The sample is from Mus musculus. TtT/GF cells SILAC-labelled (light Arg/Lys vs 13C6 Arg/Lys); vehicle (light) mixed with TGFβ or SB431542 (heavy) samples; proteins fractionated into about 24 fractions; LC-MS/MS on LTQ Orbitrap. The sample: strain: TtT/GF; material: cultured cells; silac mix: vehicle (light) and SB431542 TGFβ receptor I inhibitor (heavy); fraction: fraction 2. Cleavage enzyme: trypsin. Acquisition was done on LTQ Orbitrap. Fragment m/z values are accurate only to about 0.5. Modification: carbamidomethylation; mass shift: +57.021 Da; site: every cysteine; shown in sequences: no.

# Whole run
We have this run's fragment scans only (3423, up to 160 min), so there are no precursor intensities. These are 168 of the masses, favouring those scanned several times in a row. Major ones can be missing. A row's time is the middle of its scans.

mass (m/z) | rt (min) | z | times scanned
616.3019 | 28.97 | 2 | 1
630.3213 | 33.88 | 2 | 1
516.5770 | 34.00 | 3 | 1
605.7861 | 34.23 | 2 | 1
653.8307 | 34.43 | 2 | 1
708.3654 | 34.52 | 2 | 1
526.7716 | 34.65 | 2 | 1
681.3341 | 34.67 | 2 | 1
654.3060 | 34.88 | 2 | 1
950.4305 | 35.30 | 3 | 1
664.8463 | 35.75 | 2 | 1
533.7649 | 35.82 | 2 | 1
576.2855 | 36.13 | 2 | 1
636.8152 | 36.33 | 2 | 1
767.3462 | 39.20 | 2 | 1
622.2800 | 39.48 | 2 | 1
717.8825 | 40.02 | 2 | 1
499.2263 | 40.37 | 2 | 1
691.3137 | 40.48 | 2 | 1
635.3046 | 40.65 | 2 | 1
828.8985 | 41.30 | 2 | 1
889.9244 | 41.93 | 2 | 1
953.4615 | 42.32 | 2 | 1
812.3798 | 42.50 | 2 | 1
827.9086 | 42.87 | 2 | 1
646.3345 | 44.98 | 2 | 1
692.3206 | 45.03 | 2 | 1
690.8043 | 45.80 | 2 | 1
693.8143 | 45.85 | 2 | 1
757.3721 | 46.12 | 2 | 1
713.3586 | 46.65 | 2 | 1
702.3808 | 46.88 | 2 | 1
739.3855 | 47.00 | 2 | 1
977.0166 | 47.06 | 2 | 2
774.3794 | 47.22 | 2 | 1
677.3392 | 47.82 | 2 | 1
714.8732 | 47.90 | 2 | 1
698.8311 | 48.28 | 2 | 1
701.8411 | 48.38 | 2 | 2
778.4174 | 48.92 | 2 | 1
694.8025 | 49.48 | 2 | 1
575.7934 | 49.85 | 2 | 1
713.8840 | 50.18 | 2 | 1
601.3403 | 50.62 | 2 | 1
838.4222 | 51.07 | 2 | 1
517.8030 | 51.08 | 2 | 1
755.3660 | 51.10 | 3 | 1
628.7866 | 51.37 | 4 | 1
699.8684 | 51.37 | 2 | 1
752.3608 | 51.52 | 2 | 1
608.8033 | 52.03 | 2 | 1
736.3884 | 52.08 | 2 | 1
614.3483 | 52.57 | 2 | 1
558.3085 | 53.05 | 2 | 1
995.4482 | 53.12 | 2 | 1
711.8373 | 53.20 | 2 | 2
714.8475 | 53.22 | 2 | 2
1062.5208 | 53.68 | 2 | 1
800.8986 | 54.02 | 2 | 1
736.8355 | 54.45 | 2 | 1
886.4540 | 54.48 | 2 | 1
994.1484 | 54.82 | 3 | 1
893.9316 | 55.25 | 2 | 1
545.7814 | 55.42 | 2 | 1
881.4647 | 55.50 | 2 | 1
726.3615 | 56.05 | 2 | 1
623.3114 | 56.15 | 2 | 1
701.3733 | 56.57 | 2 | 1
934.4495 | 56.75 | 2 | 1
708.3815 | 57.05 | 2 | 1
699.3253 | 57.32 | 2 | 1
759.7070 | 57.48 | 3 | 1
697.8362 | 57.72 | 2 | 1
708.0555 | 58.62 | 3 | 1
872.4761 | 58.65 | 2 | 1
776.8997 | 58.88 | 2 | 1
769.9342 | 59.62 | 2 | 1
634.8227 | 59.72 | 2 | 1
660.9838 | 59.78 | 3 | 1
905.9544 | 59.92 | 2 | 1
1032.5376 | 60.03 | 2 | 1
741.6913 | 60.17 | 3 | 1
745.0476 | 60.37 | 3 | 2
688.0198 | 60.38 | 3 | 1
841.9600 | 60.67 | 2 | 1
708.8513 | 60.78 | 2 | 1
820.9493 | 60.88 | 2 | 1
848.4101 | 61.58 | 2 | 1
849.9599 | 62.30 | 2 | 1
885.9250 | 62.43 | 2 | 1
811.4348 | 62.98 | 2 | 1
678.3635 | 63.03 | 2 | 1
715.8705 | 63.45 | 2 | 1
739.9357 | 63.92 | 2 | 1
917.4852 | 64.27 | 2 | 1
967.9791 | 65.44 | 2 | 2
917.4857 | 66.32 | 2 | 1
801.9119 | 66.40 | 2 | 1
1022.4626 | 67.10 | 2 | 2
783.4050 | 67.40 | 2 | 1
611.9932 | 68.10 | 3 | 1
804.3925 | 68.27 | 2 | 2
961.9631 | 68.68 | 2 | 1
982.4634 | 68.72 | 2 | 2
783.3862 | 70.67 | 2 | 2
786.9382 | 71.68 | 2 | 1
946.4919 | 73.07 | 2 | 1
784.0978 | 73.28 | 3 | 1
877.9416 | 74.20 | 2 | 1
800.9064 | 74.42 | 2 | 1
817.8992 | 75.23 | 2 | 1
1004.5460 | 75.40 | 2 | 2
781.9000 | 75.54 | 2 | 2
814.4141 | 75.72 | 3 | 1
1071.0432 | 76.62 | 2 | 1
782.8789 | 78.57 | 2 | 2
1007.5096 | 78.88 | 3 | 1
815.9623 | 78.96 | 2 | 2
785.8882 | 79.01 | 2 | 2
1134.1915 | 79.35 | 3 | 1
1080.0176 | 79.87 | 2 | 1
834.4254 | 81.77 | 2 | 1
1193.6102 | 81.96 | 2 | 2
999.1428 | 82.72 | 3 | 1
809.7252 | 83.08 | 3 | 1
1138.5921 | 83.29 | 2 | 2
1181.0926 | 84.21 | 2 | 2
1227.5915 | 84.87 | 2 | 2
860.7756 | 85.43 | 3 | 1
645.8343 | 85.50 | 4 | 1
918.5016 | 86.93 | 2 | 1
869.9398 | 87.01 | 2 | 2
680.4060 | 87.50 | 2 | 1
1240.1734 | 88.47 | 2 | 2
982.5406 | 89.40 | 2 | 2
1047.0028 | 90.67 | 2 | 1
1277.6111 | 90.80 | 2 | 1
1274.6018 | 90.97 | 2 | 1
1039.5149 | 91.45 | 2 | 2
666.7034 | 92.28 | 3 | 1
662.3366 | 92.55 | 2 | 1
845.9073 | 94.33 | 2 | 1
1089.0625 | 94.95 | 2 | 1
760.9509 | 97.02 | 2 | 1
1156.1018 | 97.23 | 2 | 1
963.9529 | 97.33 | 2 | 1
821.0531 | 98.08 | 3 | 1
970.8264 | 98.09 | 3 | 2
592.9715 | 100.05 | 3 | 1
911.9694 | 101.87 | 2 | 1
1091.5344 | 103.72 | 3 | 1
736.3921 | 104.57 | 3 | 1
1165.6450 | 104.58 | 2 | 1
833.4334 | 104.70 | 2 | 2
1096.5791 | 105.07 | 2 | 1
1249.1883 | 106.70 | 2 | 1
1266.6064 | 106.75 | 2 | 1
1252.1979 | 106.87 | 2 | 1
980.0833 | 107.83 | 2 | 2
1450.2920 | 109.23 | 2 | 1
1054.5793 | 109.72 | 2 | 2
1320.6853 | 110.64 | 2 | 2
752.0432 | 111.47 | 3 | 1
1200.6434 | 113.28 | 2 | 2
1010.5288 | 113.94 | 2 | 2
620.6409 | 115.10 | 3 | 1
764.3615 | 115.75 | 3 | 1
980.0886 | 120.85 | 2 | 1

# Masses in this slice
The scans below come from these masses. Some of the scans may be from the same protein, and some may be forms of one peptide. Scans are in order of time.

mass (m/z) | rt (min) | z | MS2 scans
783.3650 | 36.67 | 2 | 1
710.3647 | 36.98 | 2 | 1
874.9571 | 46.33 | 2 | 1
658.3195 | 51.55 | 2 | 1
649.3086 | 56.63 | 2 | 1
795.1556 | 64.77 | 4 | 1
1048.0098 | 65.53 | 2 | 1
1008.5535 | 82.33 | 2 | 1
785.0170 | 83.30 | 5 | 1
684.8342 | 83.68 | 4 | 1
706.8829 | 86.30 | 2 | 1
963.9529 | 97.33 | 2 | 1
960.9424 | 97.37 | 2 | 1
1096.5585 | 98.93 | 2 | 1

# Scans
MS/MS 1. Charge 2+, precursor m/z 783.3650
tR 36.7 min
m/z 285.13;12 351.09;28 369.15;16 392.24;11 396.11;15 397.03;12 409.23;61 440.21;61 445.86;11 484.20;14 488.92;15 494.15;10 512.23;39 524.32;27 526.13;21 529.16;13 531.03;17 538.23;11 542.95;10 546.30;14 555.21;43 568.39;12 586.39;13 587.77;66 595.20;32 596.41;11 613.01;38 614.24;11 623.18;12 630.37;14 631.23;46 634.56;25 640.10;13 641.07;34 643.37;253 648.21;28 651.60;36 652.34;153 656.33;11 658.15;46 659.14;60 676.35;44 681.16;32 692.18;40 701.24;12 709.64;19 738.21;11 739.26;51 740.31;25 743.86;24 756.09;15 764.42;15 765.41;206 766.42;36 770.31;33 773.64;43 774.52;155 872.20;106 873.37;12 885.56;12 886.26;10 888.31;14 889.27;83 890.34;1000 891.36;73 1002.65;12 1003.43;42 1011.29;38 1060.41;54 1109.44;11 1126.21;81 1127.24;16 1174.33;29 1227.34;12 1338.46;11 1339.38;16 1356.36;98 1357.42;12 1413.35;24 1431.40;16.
Top candidate: FDENGLPTHDTEGK[+6.0201] (99%)
Protein: Cysteine--tRNA ligase, cytoplasmic (Cars1, Q9ER72)
Peaks accounted for: {"440.21": "y4", "555.21": "y5", "587.77": "y11++", "643.37": "y12-H2O++", "648.21": "a6", "652.34": "y12++", "658.15": "b6-H2O", "659.14": "b6-NH3", "676.35": "b6", "692.18": "y6", "774.52": "p-H2O++", "872.20": "y8-H2O", "890.34": "y8", "891.36": "y8 M+1", "1003.43": "y9", "1011.29": "b9", "1060.41": "y10", "1126.21": "b10", "1127.24": "b10 M+1", "1174.33": "y11", "1356.36": "b12", "1357.42": "b12 M+1", "1413.35": "b13"}

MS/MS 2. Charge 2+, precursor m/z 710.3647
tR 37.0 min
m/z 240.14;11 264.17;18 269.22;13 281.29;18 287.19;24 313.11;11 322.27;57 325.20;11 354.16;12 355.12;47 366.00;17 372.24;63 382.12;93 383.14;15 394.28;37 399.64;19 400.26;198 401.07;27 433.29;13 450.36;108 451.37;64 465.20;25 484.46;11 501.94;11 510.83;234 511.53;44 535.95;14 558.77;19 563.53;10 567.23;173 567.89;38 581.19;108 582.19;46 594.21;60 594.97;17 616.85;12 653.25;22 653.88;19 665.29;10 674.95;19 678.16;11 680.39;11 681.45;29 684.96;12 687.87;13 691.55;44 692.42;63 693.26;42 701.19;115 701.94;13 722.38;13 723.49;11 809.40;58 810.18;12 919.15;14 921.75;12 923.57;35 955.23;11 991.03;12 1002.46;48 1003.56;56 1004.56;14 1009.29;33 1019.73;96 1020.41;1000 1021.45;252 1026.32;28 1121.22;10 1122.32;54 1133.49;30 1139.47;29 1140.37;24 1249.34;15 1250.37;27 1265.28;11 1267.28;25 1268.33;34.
Top candidate: GGGDLPNSQEALQK[+6.0201] (99%)
Protein: Putative hydrolase DDAH2 (Ddah2, Q99LD8)
Peaks accounted for: {"287.19": "b4", "372.24": "a5", "382.12": "b5-H2O", "383.14": "b5-H2O M+1", "394.28": "y3", "400.26": "b5", "401.07": "b5 M+1", "465.20": "y4", "510.83": "y9++", "567.23": "y10++", "653.25": "y12++", "701.19": "p-H2O++", "923.57": "y8", "1002.46": "y9-H2O", "1003.56": "y9-NH3", "1004.56": "y9-NH3 M+1", "1009.29": "b11-NH3", "1020.41": "y9", "1021.45": "y9 M+1", "1026.32": "b11", "1122.32": "b12-NH3", "1133.49": "y10", "1139.47": "b12", "1140.37": "b12 M+1", "1250.37": "b13-NH3"}

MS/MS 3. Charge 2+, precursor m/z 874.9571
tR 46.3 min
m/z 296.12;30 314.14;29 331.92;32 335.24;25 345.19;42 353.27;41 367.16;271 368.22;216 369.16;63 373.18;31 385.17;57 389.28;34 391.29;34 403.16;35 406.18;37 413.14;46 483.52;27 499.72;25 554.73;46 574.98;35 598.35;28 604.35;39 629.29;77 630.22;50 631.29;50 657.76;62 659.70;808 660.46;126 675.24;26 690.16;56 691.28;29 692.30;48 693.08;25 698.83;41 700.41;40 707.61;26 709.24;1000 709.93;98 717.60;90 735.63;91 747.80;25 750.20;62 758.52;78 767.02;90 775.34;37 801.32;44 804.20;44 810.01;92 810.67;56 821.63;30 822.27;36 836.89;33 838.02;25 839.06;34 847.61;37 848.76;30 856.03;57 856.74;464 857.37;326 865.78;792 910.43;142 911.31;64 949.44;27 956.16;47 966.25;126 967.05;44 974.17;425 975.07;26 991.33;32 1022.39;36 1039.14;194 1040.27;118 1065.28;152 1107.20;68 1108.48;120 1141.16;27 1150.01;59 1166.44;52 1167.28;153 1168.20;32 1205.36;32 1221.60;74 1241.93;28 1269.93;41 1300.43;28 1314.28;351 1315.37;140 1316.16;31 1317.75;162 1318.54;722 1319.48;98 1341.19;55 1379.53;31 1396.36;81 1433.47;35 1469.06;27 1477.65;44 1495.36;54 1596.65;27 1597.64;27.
Top candidate: ESDVPLK[+6.0201]SEEFEVTK[+6.0201] (99%)
Protein: Myeloid-derived growth factor (Mydgf, Q9CPT4)
Peaks accounted for: {"331.92": "b3", "353.27": "y3", "403.16": "a4", "413.14": "b4-H2O", "629.29": "y5", "659.70": "y11++", "709.24": "y12++", "767.02": "y13++", "775.34": "b7", "865.78": "p-H2O++", "974.17": "y8", "975.07": "y8 M+1", "991.33": "b9", "1108.48": "y9", "1221.60": "y10", "1318.54": "y11", "1319.48": "y11 M+1", "1379.53": "b12-NH3", "1396.36": "b12", "1477.65": "b13-H2O", "1596.65": "b14", "1597.64": "b14 M+1"}

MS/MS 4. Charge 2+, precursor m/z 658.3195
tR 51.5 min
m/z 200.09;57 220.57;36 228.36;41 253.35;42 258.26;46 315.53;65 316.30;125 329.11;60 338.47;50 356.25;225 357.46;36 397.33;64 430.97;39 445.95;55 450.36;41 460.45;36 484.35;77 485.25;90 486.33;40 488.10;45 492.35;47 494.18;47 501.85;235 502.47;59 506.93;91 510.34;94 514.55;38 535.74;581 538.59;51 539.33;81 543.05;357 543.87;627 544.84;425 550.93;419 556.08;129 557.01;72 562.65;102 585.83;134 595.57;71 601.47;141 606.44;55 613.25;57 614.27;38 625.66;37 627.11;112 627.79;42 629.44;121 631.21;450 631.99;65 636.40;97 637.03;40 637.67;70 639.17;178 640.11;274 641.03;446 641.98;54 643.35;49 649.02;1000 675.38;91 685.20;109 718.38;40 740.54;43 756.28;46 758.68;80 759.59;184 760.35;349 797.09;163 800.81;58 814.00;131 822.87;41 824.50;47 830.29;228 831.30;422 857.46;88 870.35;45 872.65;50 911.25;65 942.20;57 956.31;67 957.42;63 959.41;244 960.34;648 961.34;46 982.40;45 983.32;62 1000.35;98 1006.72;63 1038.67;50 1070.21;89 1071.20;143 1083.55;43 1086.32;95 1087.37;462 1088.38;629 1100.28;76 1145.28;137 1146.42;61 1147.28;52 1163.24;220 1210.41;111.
Top candidate: NLQEAEEWYK[+6.0201] (99%)
Protein: Vimentin (Vim, P20152) (or a close relative)
Peaks accounted for: {"200.09": "a2", "316.30": "y2", "356.25": "b3", "485.25": "b4 or y3-NH3", "556.08": "b5", "601.47": "y9++", "613.25": "y4-H2O", "631.21": "y4", "649.02": "p-H2O++", "685.20": "b6", "760.35": "y5", "831.30": "y6", "960.34": "y7", "961.34": "y7 M+1", "982.40": "b8-H2O", "983.32": "b8-NH3", "1000.35": "b8", "1088.38": "y8", "1145.28": "b9-H2O", "1163.24": "b9"}

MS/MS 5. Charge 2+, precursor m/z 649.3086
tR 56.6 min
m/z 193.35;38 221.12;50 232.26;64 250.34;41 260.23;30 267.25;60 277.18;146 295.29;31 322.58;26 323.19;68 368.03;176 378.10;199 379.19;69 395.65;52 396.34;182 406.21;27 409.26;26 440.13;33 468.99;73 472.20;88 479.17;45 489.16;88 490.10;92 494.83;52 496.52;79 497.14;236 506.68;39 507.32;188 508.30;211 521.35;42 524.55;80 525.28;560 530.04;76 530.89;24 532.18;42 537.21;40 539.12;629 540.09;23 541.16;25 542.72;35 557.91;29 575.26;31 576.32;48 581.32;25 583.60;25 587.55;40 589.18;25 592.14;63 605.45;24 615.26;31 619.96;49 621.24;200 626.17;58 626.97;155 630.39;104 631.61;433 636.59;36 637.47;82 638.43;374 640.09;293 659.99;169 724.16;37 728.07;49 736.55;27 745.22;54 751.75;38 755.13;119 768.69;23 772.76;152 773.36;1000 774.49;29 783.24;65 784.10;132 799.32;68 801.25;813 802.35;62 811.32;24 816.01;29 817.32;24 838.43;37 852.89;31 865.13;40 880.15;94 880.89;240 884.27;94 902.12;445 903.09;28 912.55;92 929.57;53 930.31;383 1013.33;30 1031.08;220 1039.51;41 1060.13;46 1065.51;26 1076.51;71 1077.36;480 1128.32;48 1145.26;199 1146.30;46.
Top candidate: GYFEYIEENK[+6.0201] (99%)
Protein: Heterogeneous nuclear ribonucleoprotein U (Hnrnpu, Q8VEK3)
Peaks accounted for: {"368.03": "b3", "378.10": "y3-H2O", "468.99": "a4", "479.17": "b4-H2O", "497.14": "b4", "525.28": "y4", "539.12": "y8++", "621.24": "y5-NH3 or y9++", "638.43": "y5", "640.09": "p-H2O++", "659.99": "b5", "755.13": "b6-H2O", "773.36": "b6", "774.49": "b6 M+1", "783.24": "y6-H2O", "801.25": "y6", "802.35": "y6 M+1", "884.27": "b7-H2O", "902.12": "b7", "903.09": "b7 M+1", "930.31": "y7", "1013.33": "b8-H2O", "1031.08": "b8", "1077.36": "y8", "1128.32": "b9-NH3", "1145.26": "b9", "1146.30": "b9 M+1"}

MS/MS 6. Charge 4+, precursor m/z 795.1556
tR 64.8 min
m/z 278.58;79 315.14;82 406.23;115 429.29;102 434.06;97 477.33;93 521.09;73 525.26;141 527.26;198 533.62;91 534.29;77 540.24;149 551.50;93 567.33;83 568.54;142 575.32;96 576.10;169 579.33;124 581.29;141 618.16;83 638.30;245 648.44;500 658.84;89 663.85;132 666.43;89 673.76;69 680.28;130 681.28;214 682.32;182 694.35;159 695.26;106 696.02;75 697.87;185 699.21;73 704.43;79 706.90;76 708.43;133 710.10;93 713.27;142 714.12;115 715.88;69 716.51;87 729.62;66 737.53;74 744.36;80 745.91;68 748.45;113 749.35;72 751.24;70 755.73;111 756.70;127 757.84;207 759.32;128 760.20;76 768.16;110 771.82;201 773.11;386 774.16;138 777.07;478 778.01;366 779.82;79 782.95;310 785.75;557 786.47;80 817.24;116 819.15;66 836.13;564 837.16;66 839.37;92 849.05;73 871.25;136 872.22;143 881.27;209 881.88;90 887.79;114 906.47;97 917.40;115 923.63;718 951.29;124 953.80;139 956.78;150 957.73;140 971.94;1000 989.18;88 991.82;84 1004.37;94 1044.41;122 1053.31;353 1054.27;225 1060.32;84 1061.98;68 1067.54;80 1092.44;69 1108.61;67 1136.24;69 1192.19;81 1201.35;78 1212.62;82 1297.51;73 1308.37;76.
Top candidate: none found

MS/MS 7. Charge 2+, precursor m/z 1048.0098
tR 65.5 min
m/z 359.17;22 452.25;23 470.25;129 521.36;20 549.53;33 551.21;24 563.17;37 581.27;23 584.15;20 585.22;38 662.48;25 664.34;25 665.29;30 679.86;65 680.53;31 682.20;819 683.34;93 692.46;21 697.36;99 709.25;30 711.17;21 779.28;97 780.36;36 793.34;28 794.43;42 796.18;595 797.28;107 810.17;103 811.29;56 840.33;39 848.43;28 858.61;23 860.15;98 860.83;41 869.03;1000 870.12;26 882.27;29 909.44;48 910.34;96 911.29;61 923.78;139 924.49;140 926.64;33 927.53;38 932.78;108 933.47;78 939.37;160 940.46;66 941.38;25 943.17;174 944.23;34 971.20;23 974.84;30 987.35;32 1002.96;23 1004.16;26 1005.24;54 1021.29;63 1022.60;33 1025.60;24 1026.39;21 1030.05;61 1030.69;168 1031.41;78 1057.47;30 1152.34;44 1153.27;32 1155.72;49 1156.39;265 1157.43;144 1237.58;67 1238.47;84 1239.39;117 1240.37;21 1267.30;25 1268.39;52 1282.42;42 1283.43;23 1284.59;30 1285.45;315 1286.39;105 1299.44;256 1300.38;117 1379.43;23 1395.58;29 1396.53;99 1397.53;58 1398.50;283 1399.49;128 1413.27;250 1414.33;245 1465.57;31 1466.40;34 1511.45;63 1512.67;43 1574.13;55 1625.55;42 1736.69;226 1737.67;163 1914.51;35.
Top candidate: VMQPQILEVNFNPDCER[+6.0201] (99%)
Protein: Tubulin--tyrosine ligase-like protein 12 (Ttll12, Q3UDE2)
Peaks accounted for: {"359.17": "b3", "470.25": "y3", "584.15": "b5", "585.22": "y4", "682.20": "y5", "683.34": "y5 M+1", "697.36": "b6", "793.34": "b7-NH3", "796.18": "y6", "797.28": "y6 M+1", "810.17": "b7", "811.29": "b7 M+1", "869.03": "y14++", "923.78": "y15-H2O++", "932.78": "y15++", "939.37": "b8", "940.46": "b8 M+1", "943.17": "y7", "944.23": "y7 M+1", "1152.34": "b10", "1153.27": "b10 M+1", "1156.39": "y9", "1157.43": "y9 M+1", "1268.39": "y10-NH3", "1282.42": "b11-NH3", "1283.43": "b11-NH3 M+1", "1285.45": "y10", "1286.39": "y10 M+1", "1299.44": "b11", "1300.38": "b11 M+1", "1395.58": "b12-H2O", "1396.53": "b12-NH3", "1397.53": "b12-NH3 M+1", "1398.50": "y11", "1399.49": "y11 M+1", "1625.55": "b14", "1736.69": "y14", "1737.67": "y14 M+1"}

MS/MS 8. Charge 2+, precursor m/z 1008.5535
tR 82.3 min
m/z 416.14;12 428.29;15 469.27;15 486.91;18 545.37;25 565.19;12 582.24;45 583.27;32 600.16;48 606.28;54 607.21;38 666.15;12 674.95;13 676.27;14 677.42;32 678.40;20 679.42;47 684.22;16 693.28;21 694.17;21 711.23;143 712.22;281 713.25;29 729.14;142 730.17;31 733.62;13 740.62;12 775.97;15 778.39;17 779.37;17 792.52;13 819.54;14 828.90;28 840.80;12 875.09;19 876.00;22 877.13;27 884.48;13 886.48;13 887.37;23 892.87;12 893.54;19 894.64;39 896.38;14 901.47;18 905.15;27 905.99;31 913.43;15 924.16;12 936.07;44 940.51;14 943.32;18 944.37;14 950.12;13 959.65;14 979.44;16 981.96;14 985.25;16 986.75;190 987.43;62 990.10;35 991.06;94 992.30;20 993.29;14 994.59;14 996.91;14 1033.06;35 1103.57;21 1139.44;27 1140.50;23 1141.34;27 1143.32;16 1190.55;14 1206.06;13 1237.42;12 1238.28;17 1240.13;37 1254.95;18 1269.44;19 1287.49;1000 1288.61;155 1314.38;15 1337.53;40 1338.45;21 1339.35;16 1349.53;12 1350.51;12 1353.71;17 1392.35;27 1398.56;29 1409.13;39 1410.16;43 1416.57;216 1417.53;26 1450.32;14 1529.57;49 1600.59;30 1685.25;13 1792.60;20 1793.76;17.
Top candidate: NTAEALEPSPTLILQDVAK[+6.0201] (99%)
Protein: Tumor-associated glycoprotein E4 (Pvr, Q60977)
Peaks accounted for: {"582.24": "b6-H2O", "600.16": "b6", "679.42": "y6", "711.23": "b7-H2O", "712.22": "b7-NH3", "713.25": "b7-NH3 M+1", "729.14": "b7", "730.17": "b7 M+1", "887.37": "y8-H2O", "1103.57": "y10", "1287.49": "y12", "1288.61": "y12 M+1", "1337.53": "b13", "1338.45": "b13 M+1", "1398.56": "y13-H2O", "1416.57": "y13", "1417.53": "y13 M+1", "1529.57": "y14", "1600.59": "y15"}

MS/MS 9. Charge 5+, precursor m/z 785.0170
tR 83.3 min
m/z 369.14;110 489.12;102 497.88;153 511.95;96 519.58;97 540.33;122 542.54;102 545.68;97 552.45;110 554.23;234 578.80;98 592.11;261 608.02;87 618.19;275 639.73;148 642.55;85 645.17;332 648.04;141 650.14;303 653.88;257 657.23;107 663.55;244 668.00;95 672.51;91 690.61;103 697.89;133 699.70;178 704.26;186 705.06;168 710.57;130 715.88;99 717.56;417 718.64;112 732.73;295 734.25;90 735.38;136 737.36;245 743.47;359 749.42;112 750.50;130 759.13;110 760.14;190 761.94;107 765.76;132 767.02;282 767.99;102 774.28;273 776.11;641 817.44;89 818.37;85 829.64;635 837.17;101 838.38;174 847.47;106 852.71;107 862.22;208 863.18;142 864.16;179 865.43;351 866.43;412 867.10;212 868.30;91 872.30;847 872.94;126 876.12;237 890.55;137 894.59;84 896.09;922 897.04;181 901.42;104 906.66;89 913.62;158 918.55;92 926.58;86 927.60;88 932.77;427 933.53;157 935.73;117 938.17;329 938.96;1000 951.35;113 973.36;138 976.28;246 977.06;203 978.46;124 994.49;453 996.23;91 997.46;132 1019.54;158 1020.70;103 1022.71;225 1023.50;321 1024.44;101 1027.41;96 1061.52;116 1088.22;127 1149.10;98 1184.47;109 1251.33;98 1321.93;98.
Top candidate: LHDEEIQELQAQIQEQHVQIDVDVSK[+6.0201]PDLTAALR[+6.0201] (99%)
Protein: Vimentin (Vim, P20152)
Peaks accounted for: {"497.88": "b8++", "653.88": "b11++", "737.36": "b6", "865.43": "b7", "926.58": "y17++", "938.96": "y25+++", "994.49": "b8", "1149.10": "b19++"}

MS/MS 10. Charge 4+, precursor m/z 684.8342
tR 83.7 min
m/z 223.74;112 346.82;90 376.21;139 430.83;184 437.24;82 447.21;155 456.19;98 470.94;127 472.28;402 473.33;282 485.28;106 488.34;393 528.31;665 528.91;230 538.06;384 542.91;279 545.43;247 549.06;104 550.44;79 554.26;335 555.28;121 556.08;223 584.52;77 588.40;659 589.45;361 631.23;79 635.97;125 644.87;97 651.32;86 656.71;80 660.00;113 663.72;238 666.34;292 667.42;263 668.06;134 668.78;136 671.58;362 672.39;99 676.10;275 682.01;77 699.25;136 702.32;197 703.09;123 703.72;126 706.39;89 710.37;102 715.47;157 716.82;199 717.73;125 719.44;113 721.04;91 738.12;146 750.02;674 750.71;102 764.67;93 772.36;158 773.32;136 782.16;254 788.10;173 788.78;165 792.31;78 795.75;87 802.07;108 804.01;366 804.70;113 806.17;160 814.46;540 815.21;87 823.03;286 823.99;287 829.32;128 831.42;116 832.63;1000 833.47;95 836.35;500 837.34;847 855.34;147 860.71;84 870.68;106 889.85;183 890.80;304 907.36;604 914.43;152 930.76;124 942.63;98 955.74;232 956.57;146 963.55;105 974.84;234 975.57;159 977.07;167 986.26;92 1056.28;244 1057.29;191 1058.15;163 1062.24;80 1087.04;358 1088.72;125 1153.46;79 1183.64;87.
Top candidate: QVFDSLHMDPYDLTVDSLDVHAGR[+6.0201] (99%)
Protein: AMP deaminase 3 (Ampd3, O08739)
Peaks accounted for: {"472.28": "b4-H2O", "488.34": "y9++", "538.06": "y10++", "545.43": "y5", "588.40": "y11++", "644.87": "y12++", "702.32": "y13++", "750.02": "y20+++", "832.63": "y15++", "837.34": "y22+++", "889.85": "y16++", "955.74": "y17++", "975.57": "y9", "1153.46": "b10-NH3"}

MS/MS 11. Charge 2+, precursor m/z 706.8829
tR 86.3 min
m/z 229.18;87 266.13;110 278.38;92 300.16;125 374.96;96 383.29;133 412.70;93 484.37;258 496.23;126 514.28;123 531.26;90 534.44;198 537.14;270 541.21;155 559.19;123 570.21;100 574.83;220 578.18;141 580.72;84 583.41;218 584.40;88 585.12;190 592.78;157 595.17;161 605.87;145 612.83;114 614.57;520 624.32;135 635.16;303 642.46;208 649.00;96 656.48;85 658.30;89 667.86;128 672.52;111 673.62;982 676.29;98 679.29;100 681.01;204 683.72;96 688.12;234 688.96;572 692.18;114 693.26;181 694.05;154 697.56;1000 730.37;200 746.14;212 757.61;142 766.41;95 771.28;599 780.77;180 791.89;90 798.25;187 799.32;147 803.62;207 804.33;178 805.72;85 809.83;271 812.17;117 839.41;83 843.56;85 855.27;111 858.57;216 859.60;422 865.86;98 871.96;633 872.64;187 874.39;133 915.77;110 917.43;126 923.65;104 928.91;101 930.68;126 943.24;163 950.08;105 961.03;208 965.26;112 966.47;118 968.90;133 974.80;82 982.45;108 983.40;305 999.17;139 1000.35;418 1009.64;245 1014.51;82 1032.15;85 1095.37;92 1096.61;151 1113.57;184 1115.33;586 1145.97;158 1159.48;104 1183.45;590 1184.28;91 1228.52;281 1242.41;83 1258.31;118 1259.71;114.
Top candidate: LALDGATWADVFK[+6.0201] (99%)
Protein: Putative phospholipase B-like 2 (Plbd2, Q3TCN2)
Peaks accounted for: {"300.16": "y2", "514.28": "y4", "541.21": "b6", "585.12": "y5", "614.57": "y11++", "624.32": "b7-H2O", "697.56": "p-H2O++", "771.28": "y6", "943.24": "y8", "1000.35": "y9", "1014.51": "b10", "1095.37": "b11-H2O", "1113.57": "b11", "1115.33": "y10", "1228.52": "y11", "1242.41": "b12-H2O"}

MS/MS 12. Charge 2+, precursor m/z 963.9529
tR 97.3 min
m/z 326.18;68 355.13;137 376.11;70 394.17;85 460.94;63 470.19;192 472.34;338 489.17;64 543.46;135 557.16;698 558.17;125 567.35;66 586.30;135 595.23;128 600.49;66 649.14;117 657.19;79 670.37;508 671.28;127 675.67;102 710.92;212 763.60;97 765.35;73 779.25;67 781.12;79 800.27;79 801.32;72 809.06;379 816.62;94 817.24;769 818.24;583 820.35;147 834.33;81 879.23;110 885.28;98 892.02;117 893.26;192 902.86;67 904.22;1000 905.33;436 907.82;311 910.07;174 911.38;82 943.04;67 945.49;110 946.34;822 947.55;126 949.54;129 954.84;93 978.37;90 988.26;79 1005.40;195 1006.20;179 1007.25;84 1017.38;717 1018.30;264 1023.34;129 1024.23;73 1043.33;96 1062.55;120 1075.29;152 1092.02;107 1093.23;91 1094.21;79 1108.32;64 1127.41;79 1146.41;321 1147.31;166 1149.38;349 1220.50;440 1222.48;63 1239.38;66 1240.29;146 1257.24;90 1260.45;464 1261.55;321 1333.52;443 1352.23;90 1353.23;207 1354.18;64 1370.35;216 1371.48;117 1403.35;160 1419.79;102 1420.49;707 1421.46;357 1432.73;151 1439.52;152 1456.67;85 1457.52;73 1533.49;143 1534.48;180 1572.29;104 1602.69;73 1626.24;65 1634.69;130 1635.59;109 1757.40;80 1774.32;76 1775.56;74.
Top candidate: YETLCNELSFLSDAMK[+6.0201] (99%)
Protein: AMP deaminase 3 (Ampd3, O08739)
Peaks accounted for: {"355.13": "y3", "376.11": "b3-H2O", "470.19": "y4", "489.17": "b4-H2O", "557.16": "y5", "558.17": "y5 M+1", "649.14": "b5-H2O", "670.37": "y6", "671.28": "y6 M+1", "710.92": "y12++", "781.12": "b6", "800.27": "y7-NH3", "817.24": "y7", "893.26": "b7-NH3", "904.22": "y8", "905.33": "y8 M+1", "910.07": "b7", "954.84": "p-H2O++", "1017.38": "y9", "1018.30": "y9 M+1", "1023.34": "b8", "1024.23": "b8 M+1", "1146.41": "y10", "1147.31": "y10 M+1", "1239.38": "b10-H2O", "1240.29": "b10-NH3", "1260.45": "y11", "1261.55": "y11 M+1", "1370.35": "b11", "1371.48": "b11 M+1", "1420.49": "y12", "1421.46": "y12 M+1", "1439.52": "b12-H2O", "1457.52": "b12", "1533.49": "y13", "1634.69": "y14", "1635.59": "y14 M+1"}

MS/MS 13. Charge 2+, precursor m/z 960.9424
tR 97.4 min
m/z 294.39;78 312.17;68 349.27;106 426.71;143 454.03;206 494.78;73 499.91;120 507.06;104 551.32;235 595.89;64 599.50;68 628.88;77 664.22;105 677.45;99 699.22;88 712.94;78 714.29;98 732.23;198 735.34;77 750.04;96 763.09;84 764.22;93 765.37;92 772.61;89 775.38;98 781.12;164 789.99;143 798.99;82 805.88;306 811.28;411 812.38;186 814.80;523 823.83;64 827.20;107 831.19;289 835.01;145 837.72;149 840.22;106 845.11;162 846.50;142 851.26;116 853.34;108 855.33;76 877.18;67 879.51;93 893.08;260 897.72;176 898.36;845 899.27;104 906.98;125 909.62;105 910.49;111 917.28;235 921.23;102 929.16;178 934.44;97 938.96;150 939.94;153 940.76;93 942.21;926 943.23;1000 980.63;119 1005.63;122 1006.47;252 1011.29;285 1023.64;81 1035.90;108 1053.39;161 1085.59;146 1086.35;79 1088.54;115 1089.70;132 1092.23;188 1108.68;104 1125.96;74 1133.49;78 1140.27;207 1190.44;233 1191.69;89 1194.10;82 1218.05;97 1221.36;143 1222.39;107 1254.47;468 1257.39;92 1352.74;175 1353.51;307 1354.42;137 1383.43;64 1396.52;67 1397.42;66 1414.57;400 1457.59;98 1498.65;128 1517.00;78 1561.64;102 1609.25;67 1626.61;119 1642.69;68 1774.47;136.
Against scan 12, this peptide measures about 6.02 Da lighter. Shared peaks include scan 12's b6, b7 and b12. Moved by the same mass: scan 12's y3 to 349.27, y5 to 551.32, y6 to 664.22, y7 to 811.28, y8 to 898.36.
Top candidate: YETLCNELSFLSDAMK (99%)
Protein: AMP deaminase 3 (Ampd3, O08739)
Peaks accounted for: {"349.27": "y3", "507.06": "b4", "551.32": "y5", "664.22": "y6", "763.09": "b6-H2O", "764.22": "b6-NH3 or y13++", "781.12": "b6", "805.88": "y14-H2O++", "811.28": "y7", "812.38": "y7 M+1", "814.80": "y14++", "879.51": "y15++", "893.08": "b7-NH3", "898.36": "y8", "899.27": "y8 M+1", "910.49": "b7", "1011.29": "y9", "1092.23": "b9-H2O", "1140.27": "y10", "1254.47": "y11", "1257.39": "b10", "1353.51": "b11-NH3", "1354.42": "b11-NH3 M+1", "1396.52": "y12-H2O", "1414.57": "y12", "1457.59": "b12", "1626.61": "b14-NH3", "1774.47": "b15"}

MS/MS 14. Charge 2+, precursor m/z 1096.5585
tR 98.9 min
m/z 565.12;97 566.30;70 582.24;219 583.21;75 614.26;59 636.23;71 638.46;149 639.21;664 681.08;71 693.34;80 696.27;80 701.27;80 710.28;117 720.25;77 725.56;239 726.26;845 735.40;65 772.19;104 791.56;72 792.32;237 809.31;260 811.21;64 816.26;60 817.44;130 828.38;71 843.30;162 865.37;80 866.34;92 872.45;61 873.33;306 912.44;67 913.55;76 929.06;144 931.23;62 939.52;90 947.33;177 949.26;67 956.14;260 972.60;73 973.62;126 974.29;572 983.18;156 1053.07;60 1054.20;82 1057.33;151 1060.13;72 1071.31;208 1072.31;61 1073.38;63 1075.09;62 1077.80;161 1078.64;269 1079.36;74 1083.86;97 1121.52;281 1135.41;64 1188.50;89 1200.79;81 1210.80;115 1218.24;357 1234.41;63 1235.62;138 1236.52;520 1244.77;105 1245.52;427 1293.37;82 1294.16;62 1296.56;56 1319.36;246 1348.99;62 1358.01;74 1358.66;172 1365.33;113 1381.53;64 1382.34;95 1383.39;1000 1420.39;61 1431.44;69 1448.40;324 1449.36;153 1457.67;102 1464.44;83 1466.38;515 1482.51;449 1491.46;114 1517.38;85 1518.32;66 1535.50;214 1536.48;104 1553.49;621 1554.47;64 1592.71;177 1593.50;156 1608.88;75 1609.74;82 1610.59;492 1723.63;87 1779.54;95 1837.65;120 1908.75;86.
Top candidate: ILQNIQVFDFTFSPEEMK[+6.0201] (99%)
Protein: Aldo-keto reductase family 1 member A1 (Akr1a1, Q9JII6)
Peaks accounted for: {"565.12": "b5-NH3", "582.24": "b5", "583.21": "b5 M+1", "639.21": "y5", "693.34": "b6-NH3", "710.28": "b6", "726.26": "y6", "792.32": "b7-NH3", "809.31": "b7", "873.33": "y7", "939.52": "b8-NH3", "956.14": "b8 or y8-H2O", "974.29": "y8", "1071.31": "b9", "1072.31": "b9 M+1", "1121.52": "y9", "1218.24": "b10", "1236.52": "y10", "1319.36": "b11", "1383.39": "y11", "1464.44": "y12-H2O", "1466.38": "b12", "1482.51": "y12", "1535.50": "b13-H2O", "1536.48": "b13-H2O M+1", "1553.49": "b13", "1554.47": "b13 M+1", "1610.59": "y13", "1723.63": "y14", "1779.54": "b15", "1837.65": "y15", "1908.75": "b16"}

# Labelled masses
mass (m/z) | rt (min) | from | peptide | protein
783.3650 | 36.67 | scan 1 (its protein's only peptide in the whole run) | FDENGLPTHDTEGK[+6.0201] | Cars1 (rests on one peptide)
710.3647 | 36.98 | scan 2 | GGGDLPNSQEALQK[+6.0201] | Ddah2
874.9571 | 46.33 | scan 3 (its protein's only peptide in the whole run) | ESDVPLK[+6.0201]SEEFEVTK[+6.0201] | Mydgf (rests on one peptide)
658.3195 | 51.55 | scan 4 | NLQEAEEWYK[+6.0201] | Vim (or a close relative)
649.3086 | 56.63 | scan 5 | GYFEYIEENK[+6.0201] | Hnrnpu
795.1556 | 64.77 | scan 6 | no label | -
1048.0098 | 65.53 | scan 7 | VMQPQILEVNFNPDCER[+6.0201] | Ttll12
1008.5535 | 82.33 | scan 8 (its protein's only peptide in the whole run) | NTAEALEPSPTLILQDVAK[+6.0201] | Pvr (rests on one peptide)
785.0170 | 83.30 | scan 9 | LHDEEIQELQAQIQEQHVQIDVDVSK[+6.0201]PDLTAALR[+6.0201] | Vim
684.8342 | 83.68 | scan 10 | QVFDSLHMDPYDLTVDSLDVHAGR[+6.0201] | Ampd3
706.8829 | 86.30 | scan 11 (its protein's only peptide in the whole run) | LALDGATWADVFK[+6.0201] | Plbd2 (rests on one peptide)
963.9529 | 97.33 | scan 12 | YETLCNELSFLSDAMK[+6.0201] | Ampd3
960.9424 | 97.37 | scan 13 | YETLCNELSFLSDAMK | Ampd3
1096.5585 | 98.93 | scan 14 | ILQNIQVFDFTFSPEEMK[+6.0201] | Akr1a1

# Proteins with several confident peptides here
- Scans 4 and 9: 2 peptides of Vimentin (Vim, P20152). These scans cover residues 237-270 and 283-292 of its 466 residues. 1 of the peptides could also come from a close relative.
- Scans 10, 12 and 13: 2 peptides of AMP deaminase 3 (Ampd3, O08739). These scans cover residues 356-379 and 742-757 of its 766 residues.